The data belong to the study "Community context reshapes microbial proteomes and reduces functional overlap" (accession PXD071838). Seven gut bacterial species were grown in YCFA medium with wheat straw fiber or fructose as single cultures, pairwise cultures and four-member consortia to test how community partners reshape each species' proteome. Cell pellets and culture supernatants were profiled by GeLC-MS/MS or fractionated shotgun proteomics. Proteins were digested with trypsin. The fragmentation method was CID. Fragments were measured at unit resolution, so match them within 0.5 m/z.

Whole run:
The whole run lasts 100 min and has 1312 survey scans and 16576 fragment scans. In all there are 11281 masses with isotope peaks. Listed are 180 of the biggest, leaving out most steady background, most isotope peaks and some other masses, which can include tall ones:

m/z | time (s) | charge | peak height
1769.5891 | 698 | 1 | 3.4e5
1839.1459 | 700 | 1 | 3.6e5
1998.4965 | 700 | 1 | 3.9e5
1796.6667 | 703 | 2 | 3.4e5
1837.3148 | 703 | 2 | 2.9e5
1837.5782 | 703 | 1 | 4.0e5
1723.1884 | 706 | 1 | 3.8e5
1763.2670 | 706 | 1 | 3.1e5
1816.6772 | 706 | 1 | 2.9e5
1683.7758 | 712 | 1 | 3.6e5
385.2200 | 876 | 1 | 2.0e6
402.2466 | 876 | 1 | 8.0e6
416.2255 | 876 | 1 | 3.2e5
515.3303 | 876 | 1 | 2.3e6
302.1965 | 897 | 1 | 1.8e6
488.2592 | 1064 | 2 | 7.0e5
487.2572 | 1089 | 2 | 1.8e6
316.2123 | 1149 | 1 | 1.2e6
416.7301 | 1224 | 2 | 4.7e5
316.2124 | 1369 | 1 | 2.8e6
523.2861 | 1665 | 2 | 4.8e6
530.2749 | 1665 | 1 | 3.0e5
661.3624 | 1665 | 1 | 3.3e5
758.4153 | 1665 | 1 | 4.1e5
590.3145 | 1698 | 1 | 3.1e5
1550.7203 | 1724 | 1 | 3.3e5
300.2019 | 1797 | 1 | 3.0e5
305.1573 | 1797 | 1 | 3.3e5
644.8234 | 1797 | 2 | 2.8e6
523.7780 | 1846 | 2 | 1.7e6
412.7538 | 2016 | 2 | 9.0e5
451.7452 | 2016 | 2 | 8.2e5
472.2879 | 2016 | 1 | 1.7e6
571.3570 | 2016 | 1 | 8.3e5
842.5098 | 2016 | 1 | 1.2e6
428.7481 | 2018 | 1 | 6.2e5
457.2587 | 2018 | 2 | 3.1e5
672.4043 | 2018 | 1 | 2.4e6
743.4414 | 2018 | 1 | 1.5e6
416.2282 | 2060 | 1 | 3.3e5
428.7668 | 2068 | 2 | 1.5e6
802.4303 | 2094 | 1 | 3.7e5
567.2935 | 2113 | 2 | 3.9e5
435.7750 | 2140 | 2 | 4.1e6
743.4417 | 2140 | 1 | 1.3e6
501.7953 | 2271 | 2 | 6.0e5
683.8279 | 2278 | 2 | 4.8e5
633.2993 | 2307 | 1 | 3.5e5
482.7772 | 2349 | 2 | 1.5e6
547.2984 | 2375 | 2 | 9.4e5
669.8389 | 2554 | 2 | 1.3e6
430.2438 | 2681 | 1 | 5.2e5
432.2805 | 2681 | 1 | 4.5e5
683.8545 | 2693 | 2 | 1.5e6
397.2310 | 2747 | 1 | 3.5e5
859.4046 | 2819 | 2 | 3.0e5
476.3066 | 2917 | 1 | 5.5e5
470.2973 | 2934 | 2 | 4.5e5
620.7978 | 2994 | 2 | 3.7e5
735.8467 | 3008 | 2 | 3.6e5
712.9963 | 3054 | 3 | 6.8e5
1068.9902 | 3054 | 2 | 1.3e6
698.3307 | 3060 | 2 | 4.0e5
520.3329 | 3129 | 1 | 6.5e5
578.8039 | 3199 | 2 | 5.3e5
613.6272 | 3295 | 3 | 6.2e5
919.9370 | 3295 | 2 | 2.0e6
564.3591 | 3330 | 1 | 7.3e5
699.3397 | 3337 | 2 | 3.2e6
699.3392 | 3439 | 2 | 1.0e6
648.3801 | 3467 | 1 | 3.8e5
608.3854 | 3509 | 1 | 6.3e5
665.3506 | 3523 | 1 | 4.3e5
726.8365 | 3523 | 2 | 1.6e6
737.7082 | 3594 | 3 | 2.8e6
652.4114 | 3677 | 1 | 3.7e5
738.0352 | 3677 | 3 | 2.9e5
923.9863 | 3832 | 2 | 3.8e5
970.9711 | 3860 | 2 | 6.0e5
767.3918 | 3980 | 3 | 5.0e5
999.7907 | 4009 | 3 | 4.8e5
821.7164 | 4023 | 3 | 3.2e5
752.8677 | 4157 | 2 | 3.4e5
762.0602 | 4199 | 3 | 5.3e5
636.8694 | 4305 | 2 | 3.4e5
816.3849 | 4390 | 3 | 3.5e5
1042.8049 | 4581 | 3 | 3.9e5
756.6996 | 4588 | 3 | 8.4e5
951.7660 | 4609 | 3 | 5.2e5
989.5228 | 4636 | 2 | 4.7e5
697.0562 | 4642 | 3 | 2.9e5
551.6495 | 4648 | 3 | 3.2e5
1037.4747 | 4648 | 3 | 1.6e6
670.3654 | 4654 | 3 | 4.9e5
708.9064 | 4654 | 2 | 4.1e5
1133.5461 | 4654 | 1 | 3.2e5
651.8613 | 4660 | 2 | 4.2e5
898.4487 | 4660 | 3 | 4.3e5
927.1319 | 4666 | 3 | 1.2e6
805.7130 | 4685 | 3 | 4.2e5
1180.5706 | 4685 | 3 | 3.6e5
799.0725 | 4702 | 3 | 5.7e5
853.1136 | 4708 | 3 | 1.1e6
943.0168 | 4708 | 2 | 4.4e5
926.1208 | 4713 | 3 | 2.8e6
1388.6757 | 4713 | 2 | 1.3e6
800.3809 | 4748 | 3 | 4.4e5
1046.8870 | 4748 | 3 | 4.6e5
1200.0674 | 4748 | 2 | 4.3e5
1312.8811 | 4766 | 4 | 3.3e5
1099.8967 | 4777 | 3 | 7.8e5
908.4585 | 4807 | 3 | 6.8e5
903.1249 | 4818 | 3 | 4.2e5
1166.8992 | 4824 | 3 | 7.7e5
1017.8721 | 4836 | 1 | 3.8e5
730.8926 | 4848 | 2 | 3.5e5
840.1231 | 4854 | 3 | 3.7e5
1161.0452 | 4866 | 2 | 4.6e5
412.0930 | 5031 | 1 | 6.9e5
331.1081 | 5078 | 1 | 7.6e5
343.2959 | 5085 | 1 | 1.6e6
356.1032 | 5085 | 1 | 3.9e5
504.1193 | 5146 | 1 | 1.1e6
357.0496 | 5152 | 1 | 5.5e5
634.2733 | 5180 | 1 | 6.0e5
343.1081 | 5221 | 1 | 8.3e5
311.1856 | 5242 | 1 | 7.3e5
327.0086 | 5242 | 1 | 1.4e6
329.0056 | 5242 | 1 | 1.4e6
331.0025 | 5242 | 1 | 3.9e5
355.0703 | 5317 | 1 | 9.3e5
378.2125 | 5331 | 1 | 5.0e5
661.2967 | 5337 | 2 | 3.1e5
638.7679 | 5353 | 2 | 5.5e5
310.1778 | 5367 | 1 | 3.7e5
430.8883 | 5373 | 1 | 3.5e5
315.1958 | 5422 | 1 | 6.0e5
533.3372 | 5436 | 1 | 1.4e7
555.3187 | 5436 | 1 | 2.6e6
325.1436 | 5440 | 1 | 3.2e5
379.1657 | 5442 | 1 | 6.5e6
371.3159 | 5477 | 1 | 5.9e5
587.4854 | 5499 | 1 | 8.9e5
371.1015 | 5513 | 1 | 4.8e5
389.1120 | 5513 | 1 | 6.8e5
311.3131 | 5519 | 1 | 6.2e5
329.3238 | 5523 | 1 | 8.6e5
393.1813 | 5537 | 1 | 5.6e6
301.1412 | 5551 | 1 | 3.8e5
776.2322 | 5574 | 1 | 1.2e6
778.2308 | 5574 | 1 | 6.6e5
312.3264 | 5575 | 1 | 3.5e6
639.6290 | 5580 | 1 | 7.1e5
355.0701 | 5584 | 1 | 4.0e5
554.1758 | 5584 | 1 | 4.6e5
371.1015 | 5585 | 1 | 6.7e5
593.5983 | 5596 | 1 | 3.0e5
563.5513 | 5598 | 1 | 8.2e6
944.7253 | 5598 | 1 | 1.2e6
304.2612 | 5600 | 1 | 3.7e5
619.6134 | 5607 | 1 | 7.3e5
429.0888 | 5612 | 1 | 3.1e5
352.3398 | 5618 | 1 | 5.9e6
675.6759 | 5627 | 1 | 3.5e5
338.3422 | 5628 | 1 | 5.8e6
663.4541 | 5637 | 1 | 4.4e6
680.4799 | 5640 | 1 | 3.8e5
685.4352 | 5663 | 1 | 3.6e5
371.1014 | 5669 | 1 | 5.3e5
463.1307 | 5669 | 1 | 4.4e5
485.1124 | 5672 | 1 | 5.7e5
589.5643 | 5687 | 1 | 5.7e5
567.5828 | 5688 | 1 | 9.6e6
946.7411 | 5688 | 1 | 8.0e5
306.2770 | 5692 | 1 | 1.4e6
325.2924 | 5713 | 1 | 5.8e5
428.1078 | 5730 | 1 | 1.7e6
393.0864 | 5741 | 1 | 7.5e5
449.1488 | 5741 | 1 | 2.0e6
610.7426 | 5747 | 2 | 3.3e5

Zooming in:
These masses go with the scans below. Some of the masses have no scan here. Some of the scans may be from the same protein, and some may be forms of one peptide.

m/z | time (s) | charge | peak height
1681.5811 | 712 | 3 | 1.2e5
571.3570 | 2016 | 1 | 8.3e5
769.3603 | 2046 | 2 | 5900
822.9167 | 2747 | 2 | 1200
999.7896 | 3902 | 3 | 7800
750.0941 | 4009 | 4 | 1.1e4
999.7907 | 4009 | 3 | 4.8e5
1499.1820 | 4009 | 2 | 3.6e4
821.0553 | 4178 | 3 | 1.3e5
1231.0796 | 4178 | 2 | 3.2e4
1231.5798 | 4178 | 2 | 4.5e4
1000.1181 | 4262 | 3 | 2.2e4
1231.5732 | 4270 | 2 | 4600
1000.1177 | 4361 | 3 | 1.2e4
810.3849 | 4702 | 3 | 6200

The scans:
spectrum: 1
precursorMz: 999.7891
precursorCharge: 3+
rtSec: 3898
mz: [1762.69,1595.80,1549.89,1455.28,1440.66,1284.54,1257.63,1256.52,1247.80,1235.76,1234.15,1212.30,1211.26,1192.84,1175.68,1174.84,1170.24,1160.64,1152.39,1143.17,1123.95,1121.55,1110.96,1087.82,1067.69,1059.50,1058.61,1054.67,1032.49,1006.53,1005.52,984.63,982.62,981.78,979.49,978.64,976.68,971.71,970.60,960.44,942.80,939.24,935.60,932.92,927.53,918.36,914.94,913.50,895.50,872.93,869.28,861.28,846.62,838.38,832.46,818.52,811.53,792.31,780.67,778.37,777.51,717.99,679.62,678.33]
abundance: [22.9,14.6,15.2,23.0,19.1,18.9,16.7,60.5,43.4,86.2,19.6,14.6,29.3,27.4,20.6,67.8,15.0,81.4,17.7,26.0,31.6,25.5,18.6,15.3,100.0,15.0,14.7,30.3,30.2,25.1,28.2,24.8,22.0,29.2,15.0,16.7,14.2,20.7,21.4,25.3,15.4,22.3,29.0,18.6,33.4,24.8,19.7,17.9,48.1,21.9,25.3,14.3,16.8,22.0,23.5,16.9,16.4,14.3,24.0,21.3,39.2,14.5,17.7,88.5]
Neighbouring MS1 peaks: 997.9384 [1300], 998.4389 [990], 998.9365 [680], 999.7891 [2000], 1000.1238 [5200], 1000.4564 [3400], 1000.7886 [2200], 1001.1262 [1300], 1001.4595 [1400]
Explained peaks: 678.33: y(6) | 777.51: y(7) | 1005.52: y(9) | 1235.76: y(11) | 939.24: y(17)++ | 1067.69: y(20)++ | 1123.95: y(21)++ | 1174.84: y(22)++ | 1256.52: y(23)++ | 935.60: b(9) | 1121.55: b(11) | 717.99: b(14)++ | 832.46: b(16)++ | 1762.69: b(17) | 932.92: b(18)++ | 1054.67: b(20)++ | 1110.96: b(21)++ | 1160.64: b(22)++ | 1211.26: b(23)++ | 872.93: b(17)-H2O++ | 778.37: y(7) M+1
Candidate: NSEGVYTLAADQNADNVTEDIVTSEEGR
Confidence: fairly confident
From: LPXTG-motif cell wall anchor domain-containing protein/fimbrial isopeptide formation D2 domain-containing protein (SAMN02745229_01516, A0A1M5YIL5, Butyrivibrio fibrisolvens)

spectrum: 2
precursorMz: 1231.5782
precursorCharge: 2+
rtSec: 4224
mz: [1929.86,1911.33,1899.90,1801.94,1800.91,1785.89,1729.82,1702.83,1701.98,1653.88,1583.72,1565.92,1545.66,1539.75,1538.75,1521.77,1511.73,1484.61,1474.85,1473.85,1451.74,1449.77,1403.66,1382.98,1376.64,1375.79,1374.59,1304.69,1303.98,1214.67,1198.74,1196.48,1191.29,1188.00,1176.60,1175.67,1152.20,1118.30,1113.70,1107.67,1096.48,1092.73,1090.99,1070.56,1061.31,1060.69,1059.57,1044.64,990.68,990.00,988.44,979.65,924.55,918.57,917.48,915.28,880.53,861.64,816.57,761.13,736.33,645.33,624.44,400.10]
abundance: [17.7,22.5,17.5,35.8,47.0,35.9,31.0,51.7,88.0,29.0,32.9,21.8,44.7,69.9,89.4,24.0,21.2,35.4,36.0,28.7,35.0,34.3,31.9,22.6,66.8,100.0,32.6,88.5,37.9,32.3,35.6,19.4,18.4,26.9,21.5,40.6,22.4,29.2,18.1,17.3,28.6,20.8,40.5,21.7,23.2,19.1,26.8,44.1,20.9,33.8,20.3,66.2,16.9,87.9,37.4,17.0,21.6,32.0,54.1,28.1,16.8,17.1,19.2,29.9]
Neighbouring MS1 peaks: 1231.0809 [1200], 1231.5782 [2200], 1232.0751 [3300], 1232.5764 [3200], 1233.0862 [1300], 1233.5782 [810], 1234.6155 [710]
Explained peaks: none made
Candidate: no confident match

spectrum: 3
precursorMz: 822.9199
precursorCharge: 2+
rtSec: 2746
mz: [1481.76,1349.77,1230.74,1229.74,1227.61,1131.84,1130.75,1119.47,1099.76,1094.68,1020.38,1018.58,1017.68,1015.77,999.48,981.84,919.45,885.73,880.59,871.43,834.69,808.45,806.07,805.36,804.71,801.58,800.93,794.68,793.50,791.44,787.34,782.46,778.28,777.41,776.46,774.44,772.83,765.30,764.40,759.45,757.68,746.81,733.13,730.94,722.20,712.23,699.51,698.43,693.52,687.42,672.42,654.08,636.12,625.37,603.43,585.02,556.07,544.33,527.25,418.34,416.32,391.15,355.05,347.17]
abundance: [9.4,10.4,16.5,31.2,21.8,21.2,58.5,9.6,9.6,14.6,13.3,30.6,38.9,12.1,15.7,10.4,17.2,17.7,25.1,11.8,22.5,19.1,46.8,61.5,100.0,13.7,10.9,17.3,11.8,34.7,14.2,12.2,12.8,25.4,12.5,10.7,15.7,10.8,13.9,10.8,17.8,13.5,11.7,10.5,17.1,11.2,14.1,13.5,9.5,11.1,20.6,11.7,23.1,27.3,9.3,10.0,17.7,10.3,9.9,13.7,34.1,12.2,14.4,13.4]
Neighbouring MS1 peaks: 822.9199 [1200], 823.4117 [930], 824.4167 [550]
Explained peaks: 347.17: y(3) | 418.34: y(4) | 1017.68: y(9) | 1130.75: y(10) | 1229.74: y(11) | 722.20: y(13)++ | 416.32: b(4) | 1227.61: b(11) | 1094.68: b(10)-H2O | 1481.76: b(14)-NH3 | 880.59: y(8) or b(8) | 1018.58: y(9) M+1 | 1131.84: y(10) M+1 | 1230.74: y(11) M+1
Candidate: TTNVVLHDTMDASLK
Confidence: confident
From: LPXTG-motif cell wall anchor domain-containing protein/fimbrial isopeptide formation D2 domain-containing protein (SAMN02745229_01516, A0A1M5YIL5, Butyrivibrio fibrisolvens)

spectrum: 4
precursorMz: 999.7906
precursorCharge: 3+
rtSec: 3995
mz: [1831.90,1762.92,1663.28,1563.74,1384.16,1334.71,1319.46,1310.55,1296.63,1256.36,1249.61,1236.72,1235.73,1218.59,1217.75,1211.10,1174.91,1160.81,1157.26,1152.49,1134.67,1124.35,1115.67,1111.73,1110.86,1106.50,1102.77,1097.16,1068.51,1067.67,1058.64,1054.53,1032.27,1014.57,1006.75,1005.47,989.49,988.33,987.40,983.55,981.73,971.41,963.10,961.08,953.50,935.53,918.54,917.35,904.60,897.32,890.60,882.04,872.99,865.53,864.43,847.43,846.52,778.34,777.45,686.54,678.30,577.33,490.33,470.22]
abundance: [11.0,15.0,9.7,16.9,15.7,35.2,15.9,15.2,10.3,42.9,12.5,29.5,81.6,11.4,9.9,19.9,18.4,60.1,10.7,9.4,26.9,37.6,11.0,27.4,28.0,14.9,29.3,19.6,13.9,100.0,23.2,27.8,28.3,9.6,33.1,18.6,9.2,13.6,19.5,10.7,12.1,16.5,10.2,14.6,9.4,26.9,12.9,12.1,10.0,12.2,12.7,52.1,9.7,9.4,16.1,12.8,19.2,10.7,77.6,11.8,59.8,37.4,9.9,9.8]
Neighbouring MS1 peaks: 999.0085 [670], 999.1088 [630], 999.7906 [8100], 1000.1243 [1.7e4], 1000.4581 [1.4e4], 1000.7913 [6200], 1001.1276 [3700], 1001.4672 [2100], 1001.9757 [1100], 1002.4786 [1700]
The same precursor as scan 1, but 2 min later. Recurring here: scan 1's y(6), y(7), y(9), y(11), y(20)++, y(21)++, y(22)++ and y(23)++.
Explained peaks: 490.33: y(4) | 577.33: y(5) | 678.30: y(6) | 777.45: y(7) | 890.60: y(8) | 1005.47: y(9) | 1134.67: y(10) | 1235.73: y(11) | 1334.71: y(12) | 1563.74: y(14) | 1032.27: y(19)++ | 1067.67: y(20)++ | 1124.35: y(21)++ | 1174.91: y(22)++ | 1256.36: y(23)++ | 864.43: b(8) | 935.53: b(9) | 1006.75: b(10) | 1249.61: b(12) | 1762.92: b(17) | 882.04: b(17)++ | 1054.53: b(20)++ | 1160.81: b(22)++ | 1211.10: b(23)++ | 1319.46: b(25)++ | 1218.59: y(11)-NH3 | 470.22: b(5)-NH3 | 846.52: b(8)-H2O | 918.54: b(9)-NH3 | 872.99: b(17)-H2O++ | 778.34: y(7) M+1 | 847.43: b(8)-H2O M+1 | 865.53: b(8) M+1 | 1236.72: y(11) M+1
Candidate: NSEGVYTLAADQNADNVTEDIVTSEEGR
Confidence: confident
From: LPXTG-motif cell wall anchor domain-containing protein/fimbrial isopeptide formation D2 domain-containing protein (SAMN02745229_01516, A0A1M5YIL5, Butyrivibrio fibrisolvens)

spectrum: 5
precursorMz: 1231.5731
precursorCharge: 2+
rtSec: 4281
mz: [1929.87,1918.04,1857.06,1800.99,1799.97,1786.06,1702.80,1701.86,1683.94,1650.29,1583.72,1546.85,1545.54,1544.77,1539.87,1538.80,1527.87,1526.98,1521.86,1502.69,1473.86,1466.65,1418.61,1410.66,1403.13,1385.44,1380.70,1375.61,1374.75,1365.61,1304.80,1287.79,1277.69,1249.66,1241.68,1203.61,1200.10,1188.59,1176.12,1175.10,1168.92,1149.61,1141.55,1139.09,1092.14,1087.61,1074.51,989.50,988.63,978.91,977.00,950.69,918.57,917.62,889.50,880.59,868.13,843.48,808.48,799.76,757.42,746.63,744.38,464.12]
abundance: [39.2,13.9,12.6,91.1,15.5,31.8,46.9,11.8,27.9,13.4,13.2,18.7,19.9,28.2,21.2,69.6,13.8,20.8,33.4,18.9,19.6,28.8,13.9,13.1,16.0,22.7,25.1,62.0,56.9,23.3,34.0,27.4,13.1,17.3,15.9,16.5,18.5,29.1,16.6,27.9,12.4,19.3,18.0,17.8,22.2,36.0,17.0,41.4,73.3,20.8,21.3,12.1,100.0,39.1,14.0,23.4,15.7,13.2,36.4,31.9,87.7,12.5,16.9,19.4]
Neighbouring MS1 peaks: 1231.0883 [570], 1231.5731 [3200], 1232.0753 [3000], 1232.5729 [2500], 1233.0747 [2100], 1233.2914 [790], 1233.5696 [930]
Explained peaks: 746.63: y(7) | 918.57: y(9) | 1304.80: y(13) | 1375.61: y(14) | 1538.80: y(15) | 1701.86: y(16) | 1800.99: y(17) | 950.69: y(18)++ | 464.12: b(4) | 1087.61: b(9) | 1287.79: b(11) | 1473.86: b(13) | 1544.77: b(14) | 1929.87: b(18) | 843.48: y(8)-H2O | 1683.94: y(16)-H2O | 744.38: b(7)-NH3 | 1141.55: b(10)-NH3 | 1583.72: b(15)-H2O | 1539.87: y(15) M+1
Candidate: YNADVVVYYAEDAAGN[+0.9840]NVTDAVK
Confidence: leaning
Competing matches: YNADVVVYYAEDAAGNN[+0.9840]VTDAVK [doubtful]
Localization is not certain.
From: LPXTG-motif cell wall anchor domain-containing protein/fimbrial isopeptide formation D2 domain-containing protein (SAMN02745229_01516, A0A1M5YIL5, Butyrivibrio fibrisolvens)

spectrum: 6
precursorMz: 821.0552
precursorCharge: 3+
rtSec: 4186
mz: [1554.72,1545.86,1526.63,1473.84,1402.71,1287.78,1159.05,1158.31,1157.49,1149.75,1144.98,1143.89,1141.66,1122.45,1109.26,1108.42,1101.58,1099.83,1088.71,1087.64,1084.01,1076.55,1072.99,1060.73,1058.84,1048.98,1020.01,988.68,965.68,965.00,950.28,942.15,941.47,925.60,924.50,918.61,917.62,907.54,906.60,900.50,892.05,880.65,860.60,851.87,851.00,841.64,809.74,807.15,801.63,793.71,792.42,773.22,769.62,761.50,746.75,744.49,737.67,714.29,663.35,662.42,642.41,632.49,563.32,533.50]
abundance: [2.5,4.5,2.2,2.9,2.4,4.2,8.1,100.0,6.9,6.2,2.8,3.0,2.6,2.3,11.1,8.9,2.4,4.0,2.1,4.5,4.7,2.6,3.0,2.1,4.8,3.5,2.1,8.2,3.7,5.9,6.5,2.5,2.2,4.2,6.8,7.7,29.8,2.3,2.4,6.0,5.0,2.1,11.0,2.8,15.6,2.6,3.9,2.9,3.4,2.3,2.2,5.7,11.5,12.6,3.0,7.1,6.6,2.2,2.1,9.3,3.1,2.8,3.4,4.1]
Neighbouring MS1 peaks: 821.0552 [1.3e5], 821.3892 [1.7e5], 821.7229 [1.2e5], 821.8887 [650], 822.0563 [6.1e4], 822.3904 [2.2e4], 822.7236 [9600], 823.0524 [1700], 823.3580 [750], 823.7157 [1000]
Explained peaks: 533.50: y(5) | 632.49: y(6) | 860.60: y(8) | 917.62: y(9) | 988.68: y(10) | 769.62: y(15)++ | 851.00: y(16)++ | 950.28: y(18)++ | 563.32: b(5) | 662.42: b(6) | 761.50: b(7) | 924.50: b(8) | 1087.64: b(9) | 1287.78: b(11) | 1402.71: b(12) | 1473.84: b(13) | 1108.42: b(21)++ | 1158.31: b(22)++ | 744.49: b(7)-NH3 | 1141.66: b(10)-NH3 | 663.35: b(6) M+1 | 918.61: y(9) M+1 | 925.60: b(8) M+1 | 1088.71: b(9) M+1
Candidate: YNADVVVYYAEDAAGNNVTDAVK
Confidence: confident
From: LPXTG-motif cell wall anchor domain-containing protein/fimbrial isopeptide formation D2 domain-containing protein (SAMN02745229_01516, A0A1M5YIL5, Butyrivibrio fibrisolvens)

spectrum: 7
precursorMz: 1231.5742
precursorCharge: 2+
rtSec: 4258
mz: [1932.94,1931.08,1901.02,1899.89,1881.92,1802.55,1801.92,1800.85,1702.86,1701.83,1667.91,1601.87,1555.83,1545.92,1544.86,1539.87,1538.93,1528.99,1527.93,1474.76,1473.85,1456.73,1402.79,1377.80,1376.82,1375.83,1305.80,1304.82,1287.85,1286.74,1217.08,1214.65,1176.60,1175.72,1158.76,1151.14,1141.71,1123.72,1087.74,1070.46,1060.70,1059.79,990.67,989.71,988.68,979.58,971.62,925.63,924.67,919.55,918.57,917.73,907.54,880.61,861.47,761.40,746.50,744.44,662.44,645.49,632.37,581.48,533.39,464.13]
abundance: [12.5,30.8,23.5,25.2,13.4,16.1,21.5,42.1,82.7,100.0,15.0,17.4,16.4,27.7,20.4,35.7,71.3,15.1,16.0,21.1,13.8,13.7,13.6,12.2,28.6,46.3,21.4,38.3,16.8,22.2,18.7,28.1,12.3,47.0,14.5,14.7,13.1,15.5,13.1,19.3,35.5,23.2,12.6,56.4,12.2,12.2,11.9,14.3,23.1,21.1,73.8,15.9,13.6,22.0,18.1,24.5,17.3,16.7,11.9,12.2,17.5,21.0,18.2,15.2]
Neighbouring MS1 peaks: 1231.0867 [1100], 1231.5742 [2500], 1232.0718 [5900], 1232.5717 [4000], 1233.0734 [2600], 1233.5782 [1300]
Against scan 6, this peptide measures about 0.99 Da heavier. Shared peaks include that scan's b(6), b(7), b(8), b(9), b(12), b(13), y(5) and y(6).
Explained peaks: 533.39: y(5) | 632.37: y(6) | 746.50: y(7) | 861.47: y(8) | 918.57: y(9) | 989.71: y(10) | 1060.70: y(11) | 1175.72: y(12) | 1304.82: y(13) | 1375.83: y(14) | 1538.93: y(15) | 1701.83: y(16) | 1800.85: y(17) | 1899.89: y(18) | 464.13: b(4) | 662.44: b(6) | 761.40: b(7) | 924.67: b(8) | 1087.74: b(9) | 1158.76: b(10) | 1402.79: b(12) | 1473.85: b(13) | 1544.86: b(14) | 1601.87: b(15) | 971.62: y(10)-H2O | 1286.74: y(13)-H2O | 645.49: b(6)-NH3 | 744.44: b(7)-NH3 | 907.54: b(8)-NH3 | 1070.46: b(9)-NH3 | 1141.71: b(10)-NH3 | 1456.73: b(13)-NH3 | 1527.93: b(14)-NH3 | 1059.79: a(9) | 919.55: y(9) M+1 | 925.63: b(8) M+1 | 990.67: y(10) M+1 | 1176.60: y(12) M+1 | 1305.80: y(13) M+1 | 1376.82: y(14) M+1 | 1528.99: b(14)-NH3 M+1 | 1539.87: y(15) M+1 | 1702.86: y(16) M+1 | 1801.92: y(17) M+1 | 1901.02: y(18) M+1
Candidate: YNADVVVYYAEDAAGN[+0.9840]NVTDAVK
Confidence: leaning
Competing matches: YNADVVVYYAEDAAGNN[+0.9840]VTDAVK [doubtful]
Localization is not certain.
From: LPXTG-motif cell wall anchor domain-containing protein/fimbrial isopeptide formation D2 domain-containing protein (SAMN02745229_01516, A0A1M5YIL5, Butyrivibrio fibrisolvens)

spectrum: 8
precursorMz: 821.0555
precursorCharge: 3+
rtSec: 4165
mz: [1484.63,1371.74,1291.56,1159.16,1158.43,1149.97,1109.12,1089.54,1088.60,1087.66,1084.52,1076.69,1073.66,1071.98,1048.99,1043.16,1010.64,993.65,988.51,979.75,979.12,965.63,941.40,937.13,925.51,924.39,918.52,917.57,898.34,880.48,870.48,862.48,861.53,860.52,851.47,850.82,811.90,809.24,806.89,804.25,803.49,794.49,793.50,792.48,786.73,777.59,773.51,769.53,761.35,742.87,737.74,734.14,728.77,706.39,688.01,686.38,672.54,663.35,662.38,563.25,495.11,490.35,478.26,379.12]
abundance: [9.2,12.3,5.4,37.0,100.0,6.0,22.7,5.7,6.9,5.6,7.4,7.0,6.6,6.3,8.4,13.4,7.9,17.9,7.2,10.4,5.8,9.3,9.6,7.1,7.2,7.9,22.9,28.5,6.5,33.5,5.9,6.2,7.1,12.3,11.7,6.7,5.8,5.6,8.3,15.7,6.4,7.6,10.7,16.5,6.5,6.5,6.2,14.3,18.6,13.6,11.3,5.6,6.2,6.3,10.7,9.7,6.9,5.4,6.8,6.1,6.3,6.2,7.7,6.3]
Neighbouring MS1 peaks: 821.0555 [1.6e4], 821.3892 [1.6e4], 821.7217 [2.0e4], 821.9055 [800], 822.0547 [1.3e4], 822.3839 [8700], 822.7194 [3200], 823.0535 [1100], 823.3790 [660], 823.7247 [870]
Same precursor as scan 6 and at about the same time. Recurring here: scan 6's b(7), b(8), b(9), y(8), y(9), y(10), y(15)++ and y(16)++.
Explained peaks: 860.52: y(8) | 917.57: y(9) | 988.51: y(10) | 688.01: y(14)++ | 769.53: y(15)++ | 850.82: y(16)++ | 563.25: b(5) | 662.38: b(6) | 761.35: b(7) | 924.39: b(8) | 1087.66: b(9) | 737.74: b(13)++ | 792.48: b(15)-H2O++ | 1158.43: b(10) or b(22)++ | 861.53: y(8) M+1
Candidate: YNADVVVYYAEDAAGNNVTDAVK
Confidence: fairly confident
From: LPXTG-motif cell wall anchor domain-containing protein/fimbrial isopeptide formation D2 domain-containing protein (SAMN02745229_01516, A0A1M5YIL5, Butyrivibrio fibrisolvens)

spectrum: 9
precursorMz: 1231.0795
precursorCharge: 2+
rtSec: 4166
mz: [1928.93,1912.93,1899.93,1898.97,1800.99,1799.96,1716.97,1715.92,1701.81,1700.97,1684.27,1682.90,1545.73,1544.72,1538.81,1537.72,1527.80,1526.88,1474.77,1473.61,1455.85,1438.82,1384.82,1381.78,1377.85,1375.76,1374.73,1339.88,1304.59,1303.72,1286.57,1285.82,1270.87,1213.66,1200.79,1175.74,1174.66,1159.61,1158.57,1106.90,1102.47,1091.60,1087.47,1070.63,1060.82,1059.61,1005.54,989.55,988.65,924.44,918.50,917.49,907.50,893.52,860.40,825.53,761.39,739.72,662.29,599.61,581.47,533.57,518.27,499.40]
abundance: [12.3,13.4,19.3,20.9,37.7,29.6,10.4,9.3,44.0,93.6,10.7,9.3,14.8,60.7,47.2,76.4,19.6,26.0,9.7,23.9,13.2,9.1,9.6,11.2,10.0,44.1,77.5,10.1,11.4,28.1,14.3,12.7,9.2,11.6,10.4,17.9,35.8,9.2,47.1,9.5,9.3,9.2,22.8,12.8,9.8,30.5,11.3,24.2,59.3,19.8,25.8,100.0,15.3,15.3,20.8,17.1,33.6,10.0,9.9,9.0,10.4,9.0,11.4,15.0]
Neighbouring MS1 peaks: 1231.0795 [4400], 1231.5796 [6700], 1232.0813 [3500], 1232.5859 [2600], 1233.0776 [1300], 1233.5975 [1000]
Same neutral mass as scan 8, in a different charge state and at about the same time. The peaks in common include scan 8's b(6), b(7), b(8), b(9), y(8), y(9) and y(10).
Explained peaks: 860.40: y(8) | 917.49: y(9) | 988.65: y(10) | 1059.61: y(11) | 1174.66: y(12) | 1303.72: y(13) | 1374.73: y(14) | 1537.72: y(15) | 1700.97: y(16) | 1799.96: y(17) | 1898.97: y(18) | 662.29: b(6) | 761.39: b(7) | 924.44: b(8) | 1087.47: b(9) | 1158.57: b(10) | 1473.61: b(13) | 1544.72: b(14) | 1715.92: b(16) | 1928.93: b(18) | 1286.57: y(13)-NH3 | 907.50: b(8)-NH3 | 1070.63: b(9)-NH3 | 918.50: y(9) M+1 | 989.55: y(10) M+1 | 1159.61: b(10) M+1 | 1175.74: y(12) M+1 | 1304.59: y(13) M+1 | 1375.76: y(14) M+1 | 1474.77: b(13) M+1 | 1538.81: y(15) M+1 | 1545.73: b(14) M+1 | 1701.81: y(16) M+1 | 1716.97: b(16) M+1 | 1800.99: y(17) M+1 | 1899.93: y(18) M+1
Candidate: YNADVVVYYAEDAAGNNVTDAVK
Confidence: confident
From: LPXTG-motif cell wall anchor domain-containing protein/fimbrial isopeptide formation D2 domain-containing protein (SAMN02745229_01516, A0A1M5YIL5, Butyrivibrio fibrisolvens)

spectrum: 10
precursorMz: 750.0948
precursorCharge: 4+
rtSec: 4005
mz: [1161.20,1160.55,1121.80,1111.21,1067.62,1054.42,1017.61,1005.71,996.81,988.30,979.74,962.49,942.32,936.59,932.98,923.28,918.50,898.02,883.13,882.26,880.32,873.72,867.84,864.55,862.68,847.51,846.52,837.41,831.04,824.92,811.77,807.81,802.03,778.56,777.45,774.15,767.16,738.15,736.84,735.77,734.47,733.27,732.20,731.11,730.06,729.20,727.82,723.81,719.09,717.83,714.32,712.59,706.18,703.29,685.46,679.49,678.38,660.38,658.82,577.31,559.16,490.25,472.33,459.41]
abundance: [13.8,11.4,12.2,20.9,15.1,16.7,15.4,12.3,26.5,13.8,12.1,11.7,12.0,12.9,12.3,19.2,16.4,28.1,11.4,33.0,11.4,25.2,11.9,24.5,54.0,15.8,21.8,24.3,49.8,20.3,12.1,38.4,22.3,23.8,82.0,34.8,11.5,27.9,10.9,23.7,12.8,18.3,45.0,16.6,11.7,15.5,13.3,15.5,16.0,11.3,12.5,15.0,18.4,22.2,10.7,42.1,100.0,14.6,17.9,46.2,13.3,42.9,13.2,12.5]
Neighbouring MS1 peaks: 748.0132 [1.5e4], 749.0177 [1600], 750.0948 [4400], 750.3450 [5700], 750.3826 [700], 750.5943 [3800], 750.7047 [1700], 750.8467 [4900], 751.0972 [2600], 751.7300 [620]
Same neutral mass as scan 4, in a different charge state and at about the same time. Shared peaks include that scan's b(17)++, b(20)++, b(22)++, y(4), y(5), y(6), y(7) and y(20)++.
Explained peaks: 490.25: y(4) | 577.31: y(5) | 678.38: y(6) | 777.45: y(7) | 1067.62: y(20)++ | 864.55: b(8) | 717.83: b(14)++ | 882.26: b(17)++ | 1054.42: b(20)++ | 1111.21: b(21)++ | 1160.55: b(22)++ | 660.38: y(6)-H2O | 918.50: b(9)-NH3 | 679.49: y(6) M+1 | 778.56: y(7) M+1
Candidate: NSEGVYTLAADQNADNVTEDIVTSEEGR
Confidence: fairly confident
From: LPXTG-motif cell wall anchor domain-containing protein/fimbrial isopeptide formation D2 domain-containing protein (SAMN02745229_01516, A0A1M5YIL5, Butyrivibrio fibrisolvens)

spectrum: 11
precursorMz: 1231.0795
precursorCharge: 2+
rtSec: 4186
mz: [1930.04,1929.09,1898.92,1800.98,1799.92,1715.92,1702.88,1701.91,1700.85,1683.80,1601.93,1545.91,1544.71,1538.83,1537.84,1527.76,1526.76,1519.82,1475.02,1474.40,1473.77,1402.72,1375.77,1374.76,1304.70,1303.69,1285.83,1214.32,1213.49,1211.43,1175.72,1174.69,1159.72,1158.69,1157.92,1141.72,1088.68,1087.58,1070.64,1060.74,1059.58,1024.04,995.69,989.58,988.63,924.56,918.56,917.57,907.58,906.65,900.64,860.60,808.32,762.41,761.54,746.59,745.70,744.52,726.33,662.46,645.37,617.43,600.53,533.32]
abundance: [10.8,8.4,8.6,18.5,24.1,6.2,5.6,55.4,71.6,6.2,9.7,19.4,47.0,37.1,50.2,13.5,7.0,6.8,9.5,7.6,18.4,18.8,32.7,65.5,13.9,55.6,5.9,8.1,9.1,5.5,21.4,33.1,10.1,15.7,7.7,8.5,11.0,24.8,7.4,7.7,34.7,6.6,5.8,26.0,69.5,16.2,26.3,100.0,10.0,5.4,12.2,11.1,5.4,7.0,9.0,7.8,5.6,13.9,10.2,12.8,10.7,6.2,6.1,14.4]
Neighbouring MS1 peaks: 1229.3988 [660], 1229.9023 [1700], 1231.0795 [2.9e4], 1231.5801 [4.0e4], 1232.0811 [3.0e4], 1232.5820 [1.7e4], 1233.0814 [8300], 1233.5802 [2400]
The same precursor as scan 9 and at about the same time. Shared peaks include that scan's y(11), y(12), y(13), y(14), y(15), y(16), y(17) and y(18).
Explained peaks: 533.32: y(5) | 746.59: y(7) | 860.60: y(8) | 917.57: y(9) | 988.63: y(10) | 1059.58: y(11) | 1174.69: y(12) | 1303.69: y(13) | 1374.76: y(14) | 1537.84: y(15) | 1700.85: y(16) | 1799.92: y(17) | 900.64: y(17)++ | 1898.92: y(18) | 662.46: b(6) | 761.54: b(7) | 924.56: b(8) | 1087.58: b(9) | 1158.69: b(10) | 1402.72: b(12) | 1473.77: b(13) | 1544.71: b(14) | 1601.93: b(15) | 1715.92: b(16) | 1929.09: b(18) | 1285.83: y(13)-H2O | 1519.82: y(15)-H2O | 1683.80: y(16)-NH3 | 645.37: b(6)-NH3 | 744.52: b(7)-NH3 | 906.65: b(8)-H2O | 907.58: b(8)-NH3 | 1070.64: b(9)-NH3 | 1141.72: b(10)-NH3 | 1526.76: b(14)-H2O | 1527.76: b(14)-NH3 | 745.70: b(7)-NH3 M+1 | 918.56: y(9) M+1 | 989.58: y(10) M+1 | 1060.74: y(11) M+1 | 1088.68: b(9) M+1 | 1159.72: b(10) M+1 | 1175.72: y(12) M+1 | 1304.70: y(13) M+1 | 1375.77: y(14) M+1 | 1538.83: y(15) M+1 | 1545.91: b(14) M+1 | 1701.91: y(16) M+1 | 1800.98: y(17) M+1 | 1930.04: b(18) M+1
Candidate: YNADVVVYYAEDAAGNNVTDAVK
Confidence: confident
From: LPXTG-motif cell wall anchor domain-containing protein/fimbrial isopeptide formation D2 domain-containing protein (SAMN02745229_01516, A0A1M5YIL5, Butyrivibrio fibrisolvens)

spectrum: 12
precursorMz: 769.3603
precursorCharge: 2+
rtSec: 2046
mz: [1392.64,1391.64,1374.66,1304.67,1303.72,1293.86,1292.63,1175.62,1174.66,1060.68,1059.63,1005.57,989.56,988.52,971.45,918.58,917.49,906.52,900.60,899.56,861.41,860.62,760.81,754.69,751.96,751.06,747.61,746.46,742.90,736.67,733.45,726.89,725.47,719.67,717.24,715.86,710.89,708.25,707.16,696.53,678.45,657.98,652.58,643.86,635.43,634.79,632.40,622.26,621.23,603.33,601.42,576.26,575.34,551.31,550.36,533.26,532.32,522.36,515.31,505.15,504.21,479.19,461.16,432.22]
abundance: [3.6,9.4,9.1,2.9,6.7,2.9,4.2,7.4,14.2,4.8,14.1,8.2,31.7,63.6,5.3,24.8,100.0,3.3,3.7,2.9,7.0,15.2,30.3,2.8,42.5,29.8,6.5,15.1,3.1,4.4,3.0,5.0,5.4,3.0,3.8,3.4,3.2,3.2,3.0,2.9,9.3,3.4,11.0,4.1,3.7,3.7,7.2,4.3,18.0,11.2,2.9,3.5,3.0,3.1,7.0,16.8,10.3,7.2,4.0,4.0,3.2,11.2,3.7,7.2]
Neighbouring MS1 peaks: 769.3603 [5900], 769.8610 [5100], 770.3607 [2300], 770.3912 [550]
Compared with scan 6, the neutral mass is about 923.44 Da lighter. The peaks in common include scan 6's y(5), y(6), y(8), y(9) and y(10). Moved by the same mass: that scan's b(12) to 479.19 (b(4) here), b(13) to 550.36 (b(5) here).
Explained peaks: 432.22: y(4) | 533.26: y(5) | 632.40: y(6) | 746.46: y(7) | 860.62: y(8) | 917.49: y(9) | 988.52: y(10) | 1059.63: y(11) | 1174.66: y(12) | 1303.72: y(13) | 652.58: y(13)++ | 1374.66: y(14) | 479.19: b(4) | 550.36: b(5) | 621.23: b(6) | 906.52: b(9) | 1005.57: b(10) | 1292.63: b(13) | 1391.64: b(14) | 515.31: y(5)-H2O | 899.56: y(9)-H2O | 971.45: y(10)-NH3 | 461.16: b(4)-H2O | 532.32: b(5)-H2O | 603.33: b(6)-H2O | 760.81: prec-H2O++ | 551.31: b(5) M+1 | 622.26: b(6) M+1 | 747.61: y(7) M+1 | 918.58: y(9) M+1 | 989.56: y(10) M+1 | 1060.68: y(11) M+1 | 1175.62: y(12) M+1 | 1304.67: y(13) M+1 | 1392.64: b(14) M+1
Candidate: YAEDAAGNNVTDAVK
Confidence: confident
From: LPXTG-motif cell wall anchor domain-containing protein/fimbrial isopeptide formation D2 domain-containing protein (SAMN02745229_01516, A0A1M5YIL5, Butyrivibrio fibrisolvens)

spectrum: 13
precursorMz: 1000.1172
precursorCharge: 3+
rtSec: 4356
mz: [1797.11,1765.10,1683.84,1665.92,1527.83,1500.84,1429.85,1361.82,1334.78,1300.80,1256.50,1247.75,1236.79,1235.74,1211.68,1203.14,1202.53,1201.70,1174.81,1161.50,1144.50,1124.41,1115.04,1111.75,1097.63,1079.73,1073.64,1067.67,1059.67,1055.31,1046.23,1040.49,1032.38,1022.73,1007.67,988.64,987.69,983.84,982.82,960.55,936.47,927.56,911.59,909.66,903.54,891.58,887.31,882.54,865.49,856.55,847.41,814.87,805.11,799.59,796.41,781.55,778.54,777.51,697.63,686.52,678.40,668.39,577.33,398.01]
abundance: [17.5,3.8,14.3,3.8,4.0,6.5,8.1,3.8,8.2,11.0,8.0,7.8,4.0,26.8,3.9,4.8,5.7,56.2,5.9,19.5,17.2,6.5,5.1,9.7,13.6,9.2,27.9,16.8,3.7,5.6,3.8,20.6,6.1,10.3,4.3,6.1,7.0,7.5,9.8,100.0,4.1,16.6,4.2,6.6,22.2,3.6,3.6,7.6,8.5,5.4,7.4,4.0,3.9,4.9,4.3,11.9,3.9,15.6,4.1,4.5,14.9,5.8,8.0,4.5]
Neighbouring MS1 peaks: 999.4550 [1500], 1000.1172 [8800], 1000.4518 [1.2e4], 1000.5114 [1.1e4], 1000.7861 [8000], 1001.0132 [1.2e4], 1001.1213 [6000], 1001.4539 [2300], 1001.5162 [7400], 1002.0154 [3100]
Relative to scan 10, the neutral mass is about 0.98 Da heavier. Recurring here: scan 10's b(17)++, y(5), y(6), y(7) and y(20)++.
Explained peaks: 577.33: y(5) | 678.40: y(6) | 777.51: y(7) | 1235.74: y(11) | 1334.78: y(12) | 1067.67: y(20)++ | 1124.41: y(21)++ | 1174.81: y(22)++ | 865.49: b(8) | 936.47: b(9) | 1007.67: b(10) | 882.54: b(17)++ | 1111.75: b(21)++ | 1161.50: b(22)++ | 1211.68: b(23)++ | 847.41: b(8)-H2O | 1046.23: b(20)-H2O++ | 778.54: y(7) M+1 | 1236.79: y(11) M+1
Candidate: N[+0.9840]SEGVYTLAADQNADNVTEDIVTSEEGR
Confidence: tentative
From: LPXTG-motif cell wall anchor domain-containing protein/fimbrial isopeptide formation D2 domain-containing protein (SAMN02745229_01516, A0A1M5YIL5, Butyrivibrio fibrisolvens), if the peptide is right

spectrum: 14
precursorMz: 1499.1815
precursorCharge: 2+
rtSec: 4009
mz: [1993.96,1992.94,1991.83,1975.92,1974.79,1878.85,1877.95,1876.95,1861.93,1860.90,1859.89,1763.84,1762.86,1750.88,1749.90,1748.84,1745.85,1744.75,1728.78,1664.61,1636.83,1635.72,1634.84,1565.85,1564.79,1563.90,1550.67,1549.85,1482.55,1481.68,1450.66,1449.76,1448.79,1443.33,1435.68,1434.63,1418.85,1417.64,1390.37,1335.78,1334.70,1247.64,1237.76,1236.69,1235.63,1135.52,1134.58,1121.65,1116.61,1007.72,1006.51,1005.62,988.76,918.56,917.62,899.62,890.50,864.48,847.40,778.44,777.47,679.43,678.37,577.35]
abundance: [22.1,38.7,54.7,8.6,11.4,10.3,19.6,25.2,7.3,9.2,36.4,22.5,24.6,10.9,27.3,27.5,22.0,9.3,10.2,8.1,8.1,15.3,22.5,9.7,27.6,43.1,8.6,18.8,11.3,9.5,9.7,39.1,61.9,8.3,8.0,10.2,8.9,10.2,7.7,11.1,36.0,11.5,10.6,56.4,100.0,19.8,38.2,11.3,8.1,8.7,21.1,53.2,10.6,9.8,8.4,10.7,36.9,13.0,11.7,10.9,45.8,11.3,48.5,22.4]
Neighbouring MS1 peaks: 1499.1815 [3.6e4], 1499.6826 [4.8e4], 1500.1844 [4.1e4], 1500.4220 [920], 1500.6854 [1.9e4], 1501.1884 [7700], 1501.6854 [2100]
The same neutral mass as scan 4, at another charge and at about the same time. Shared peaks include that scan's y(6), y(7), y(8), y(9), y(10), y(11), y(12) and y(14).
Explained peaks: 577.35: y(5) | 678.37: y(6) | 777.47: y(7) | 890.50: y(8) | 1005.62: y(9) | 1134.58: y(10) | 1235.63: y(11) | 1334.70: y(12) | 1448.79: y(13) | 1563.90: y(14) | 1634.84: y(15) | 1748.84: y(16) | 1876.95: y(17) | 1991.83: y(18) | 864.48: b(8) | 1006.51: b(10) | 1121.65: b(11) | 1434.63: b(14) | 1549.85: b(15) | 1762.86: b(17) | 1116.61: y(10)-H2O | 1859.89: y(17)-NH3 | 847.40: b(8)-NH3 | 917.62: b(9)-H2O | 918.56: b(9)-NH3 | 1417.64: b(14)-NH3 | 1744.75: b(17)-H2O | 1745.85: b(17)-NH3 | 679.43: y(6) M+1 | 778.44: y(7) M+1 | 1135.52: y(10) M+1 | 1236.69: y(11) M+1 | 1335.78: y(12) M+1 | 1435.68: b(14) M+1 | 1449.76: y(13) M+1 | 1550.67: b(15) M+1 | 1564.79: y(14) M+1 | 1635.72: y(15) M+1 | 1749.90: y(16) M+1 | 1763.84: b(17) M+1 | 1860.90: y(17)-NH3 M+1 | 1877.95: y(17) M+1
Candidate: NSEGVYTLAADQNADNVTEDIVTSEEGR
Confidence: confident
From: LPXTG-motif cell wall anchor domain-containing protein/fimbrial isopeptide formation D2 domain-containing protein (SAMN02745229_01516, A0A1M5YIL5, Butyrivibrio fibrisolvens)

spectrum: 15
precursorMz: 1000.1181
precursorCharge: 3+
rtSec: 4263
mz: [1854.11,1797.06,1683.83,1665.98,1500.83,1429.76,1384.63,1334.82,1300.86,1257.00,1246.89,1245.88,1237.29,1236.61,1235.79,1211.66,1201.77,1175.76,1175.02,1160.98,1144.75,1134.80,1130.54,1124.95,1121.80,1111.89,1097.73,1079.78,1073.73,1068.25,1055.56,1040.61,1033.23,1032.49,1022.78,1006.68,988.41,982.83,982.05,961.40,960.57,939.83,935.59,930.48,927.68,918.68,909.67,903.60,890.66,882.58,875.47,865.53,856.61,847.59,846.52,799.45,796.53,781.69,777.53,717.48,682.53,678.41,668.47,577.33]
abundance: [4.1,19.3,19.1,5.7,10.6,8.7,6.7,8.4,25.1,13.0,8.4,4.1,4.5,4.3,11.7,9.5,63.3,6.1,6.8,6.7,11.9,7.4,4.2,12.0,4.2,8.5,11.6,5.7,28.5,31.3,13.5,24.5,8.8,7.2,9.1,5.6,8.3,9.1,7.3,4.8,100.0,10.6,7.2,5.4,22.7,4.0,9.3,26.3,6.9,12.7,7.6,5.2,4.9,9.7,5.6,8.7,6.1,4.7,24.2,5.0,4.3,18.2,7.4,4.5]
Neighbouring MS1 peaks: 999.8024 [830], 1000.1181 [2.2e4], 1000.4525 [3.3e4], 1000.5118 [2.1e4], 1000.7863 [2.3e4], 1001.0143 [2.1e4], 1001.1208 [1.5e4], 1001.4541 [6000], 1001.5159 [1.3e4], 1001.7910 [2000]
Compared with scan 10, this peptide measures about 0.98 Da heavier. Shared peaks include scan 10's b(17)++, y(5), y(6) and y(7).
Explained peaks: 577.33: y(5) | 678.41: y(6) | 777.53: y(7) | 890.66: y(8) | 1134.80: y(10) | 1235.79: y(11) | 875.47: y(16)++ | 939.83: y(17)++ | 1032.49: y(19)++ | 1068.25: y(20)++ | 1124.95: y(21)++ | 1175.02: y(22)++ | 1257.00: y(23)++ | 935.59: b(9) | 1006.68: b(10) | 1121.80: b(11) | 882.58: b(17)++ | 1111.89: b(21)++ | 1211.66: b(23)++ | 930.48: y(17)-H2O++ | 846.52: b(8)-H2O | 847.59: b(8)-NH3 | 918.68: b(9)-NH3 | 1334.82: y(12) or y(25)++ | 1236.61: y(11) M+1
Candidate: NSEGVYTLAADQNADN[+0.9840]VTEDIVTSEEGR
Confidence: tentative
Competing matches: NSEGVYTLAADQN[+0.9840]ADNVTEDIVTSEEGR [doubtful]; NSEGVYTLAADQ[+0.9840]NADNVTEDIVTSEEGR [doubtful]
Localization is not certain.
From: LPXTG-motif cell wall anchor domain-containing protein/fimbrial isopeptide formation D2 domain-containing protein (SAMN02745229_01516, A0A1M5YIL5, Butyrivibrio fibrisolvens)

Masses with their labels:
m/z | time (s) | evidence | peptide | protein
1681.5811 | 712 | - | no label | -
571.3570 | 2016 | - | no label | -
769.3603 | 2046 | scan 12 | YAEDAAGNNVTDAVK | LPXTG-motif cell wall anchor domain-containing protein/fimbrial isopeptide formation D2 domain-containing protein (A0A1M5YIL5)
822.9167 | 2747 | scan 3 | TTNVVLHDTMDASLK | LPXTG-motif cell wall anchor domain-containing protein/fimbrial isopeptide formation D2 domain-containing protein (A0A1M5YIL5)
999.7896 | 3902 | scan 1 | NSEGVYTLAADQNADNVTEDIVTSEEGR | LPXTG-motif cell wall anchor domain-containing protein/fimbrial isopeptide formation D2 domain-containing protein (A0A1M5YIL5)
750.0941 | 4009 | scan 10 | NSEGVYTLAADQNADNVTEDIVTSEEGR | LPXTG-motif cell wall anchor domain-containing protein/fimbrial isopeptide formation D2 domain-containing protein (A0A1M5YIL5)
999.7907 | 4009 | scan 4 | NSEGVYTLAADQNADNVTEDIVTSEEGR | LPXTG-motif cell wall anchor domain-containing protein/fimbrial isopeptide formation D2 domain-containing protein (A0A1M5YIL5)
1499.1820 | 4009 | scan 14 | NSEGVYTLAADQNADNVTEDIVTSEEGR | LPXTG-motif cell wall anchor domain-containing protein/fimbrial isopeptide formation D2 domain-containing protein (A0A1M5YIL5)
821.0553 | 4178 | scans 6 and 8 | YNADVVVYYAEDAAGNNVTDAVK | LPXTG-motif cell wall anchor domain-containing protein/fimbrial isopeptide formation D2 domain-containing protein (A0A1M5YIL5)
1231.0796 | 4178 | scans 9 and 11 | YNADVVVYYAEDAAGNNVTDAVK | LPXTG-motif cell wall anchor domain-containing protein/fimbrial isopeptide formation D2 domain-containing protein (A0A1M5YIL5)
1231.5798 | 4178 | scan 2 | no label | -
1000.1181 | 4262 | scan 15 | NSEGVYTLAADQNADN[+0.9840]VTEDIVTSEEGR (site uncertain) | LPXTG-motif cell wall anchor domain-containing protein/fimbrial isopeptide formation D2 domain-containing protein (A0A1M5YIL5)
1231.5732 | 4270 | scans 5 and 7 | YNADVVVYYAEDAAGN[+0.9840]NVTDAVK (site uncertain) | LPXTG-motif cell wall anchor domain-containing protein/fimbrial isopeptide formation D2 domain-containing protein (A0A1M5YIL5)
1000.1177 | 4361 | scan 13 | N[+0.9840]SEGVYTLAADQNADNVTEDIVTSEEGR (uncertain) | LPXTG-motif cell wall anchor domain-containing protein/fimbrial isopeptide formation D2 domain-containing protein (A0A1M5YIL5), if the peptide is right
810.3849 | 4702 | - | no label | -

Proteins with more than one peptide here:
- Scans 1, 3, 4, 5, 6, 7, 8, 9, 10, 11, 12, 14 and 15: 4 peptides of LPXTG-motif cell wall anchor domain-containing protein/fimbrial isopeptide formation D2 domain-containing protein (SAMN02745229_01516, A0A1M5YIL5, Butyrivibrio fibrisolvens). These scans cover residues 234-271 and 378-405 of its 520 residues. Scan 13 may belong here too.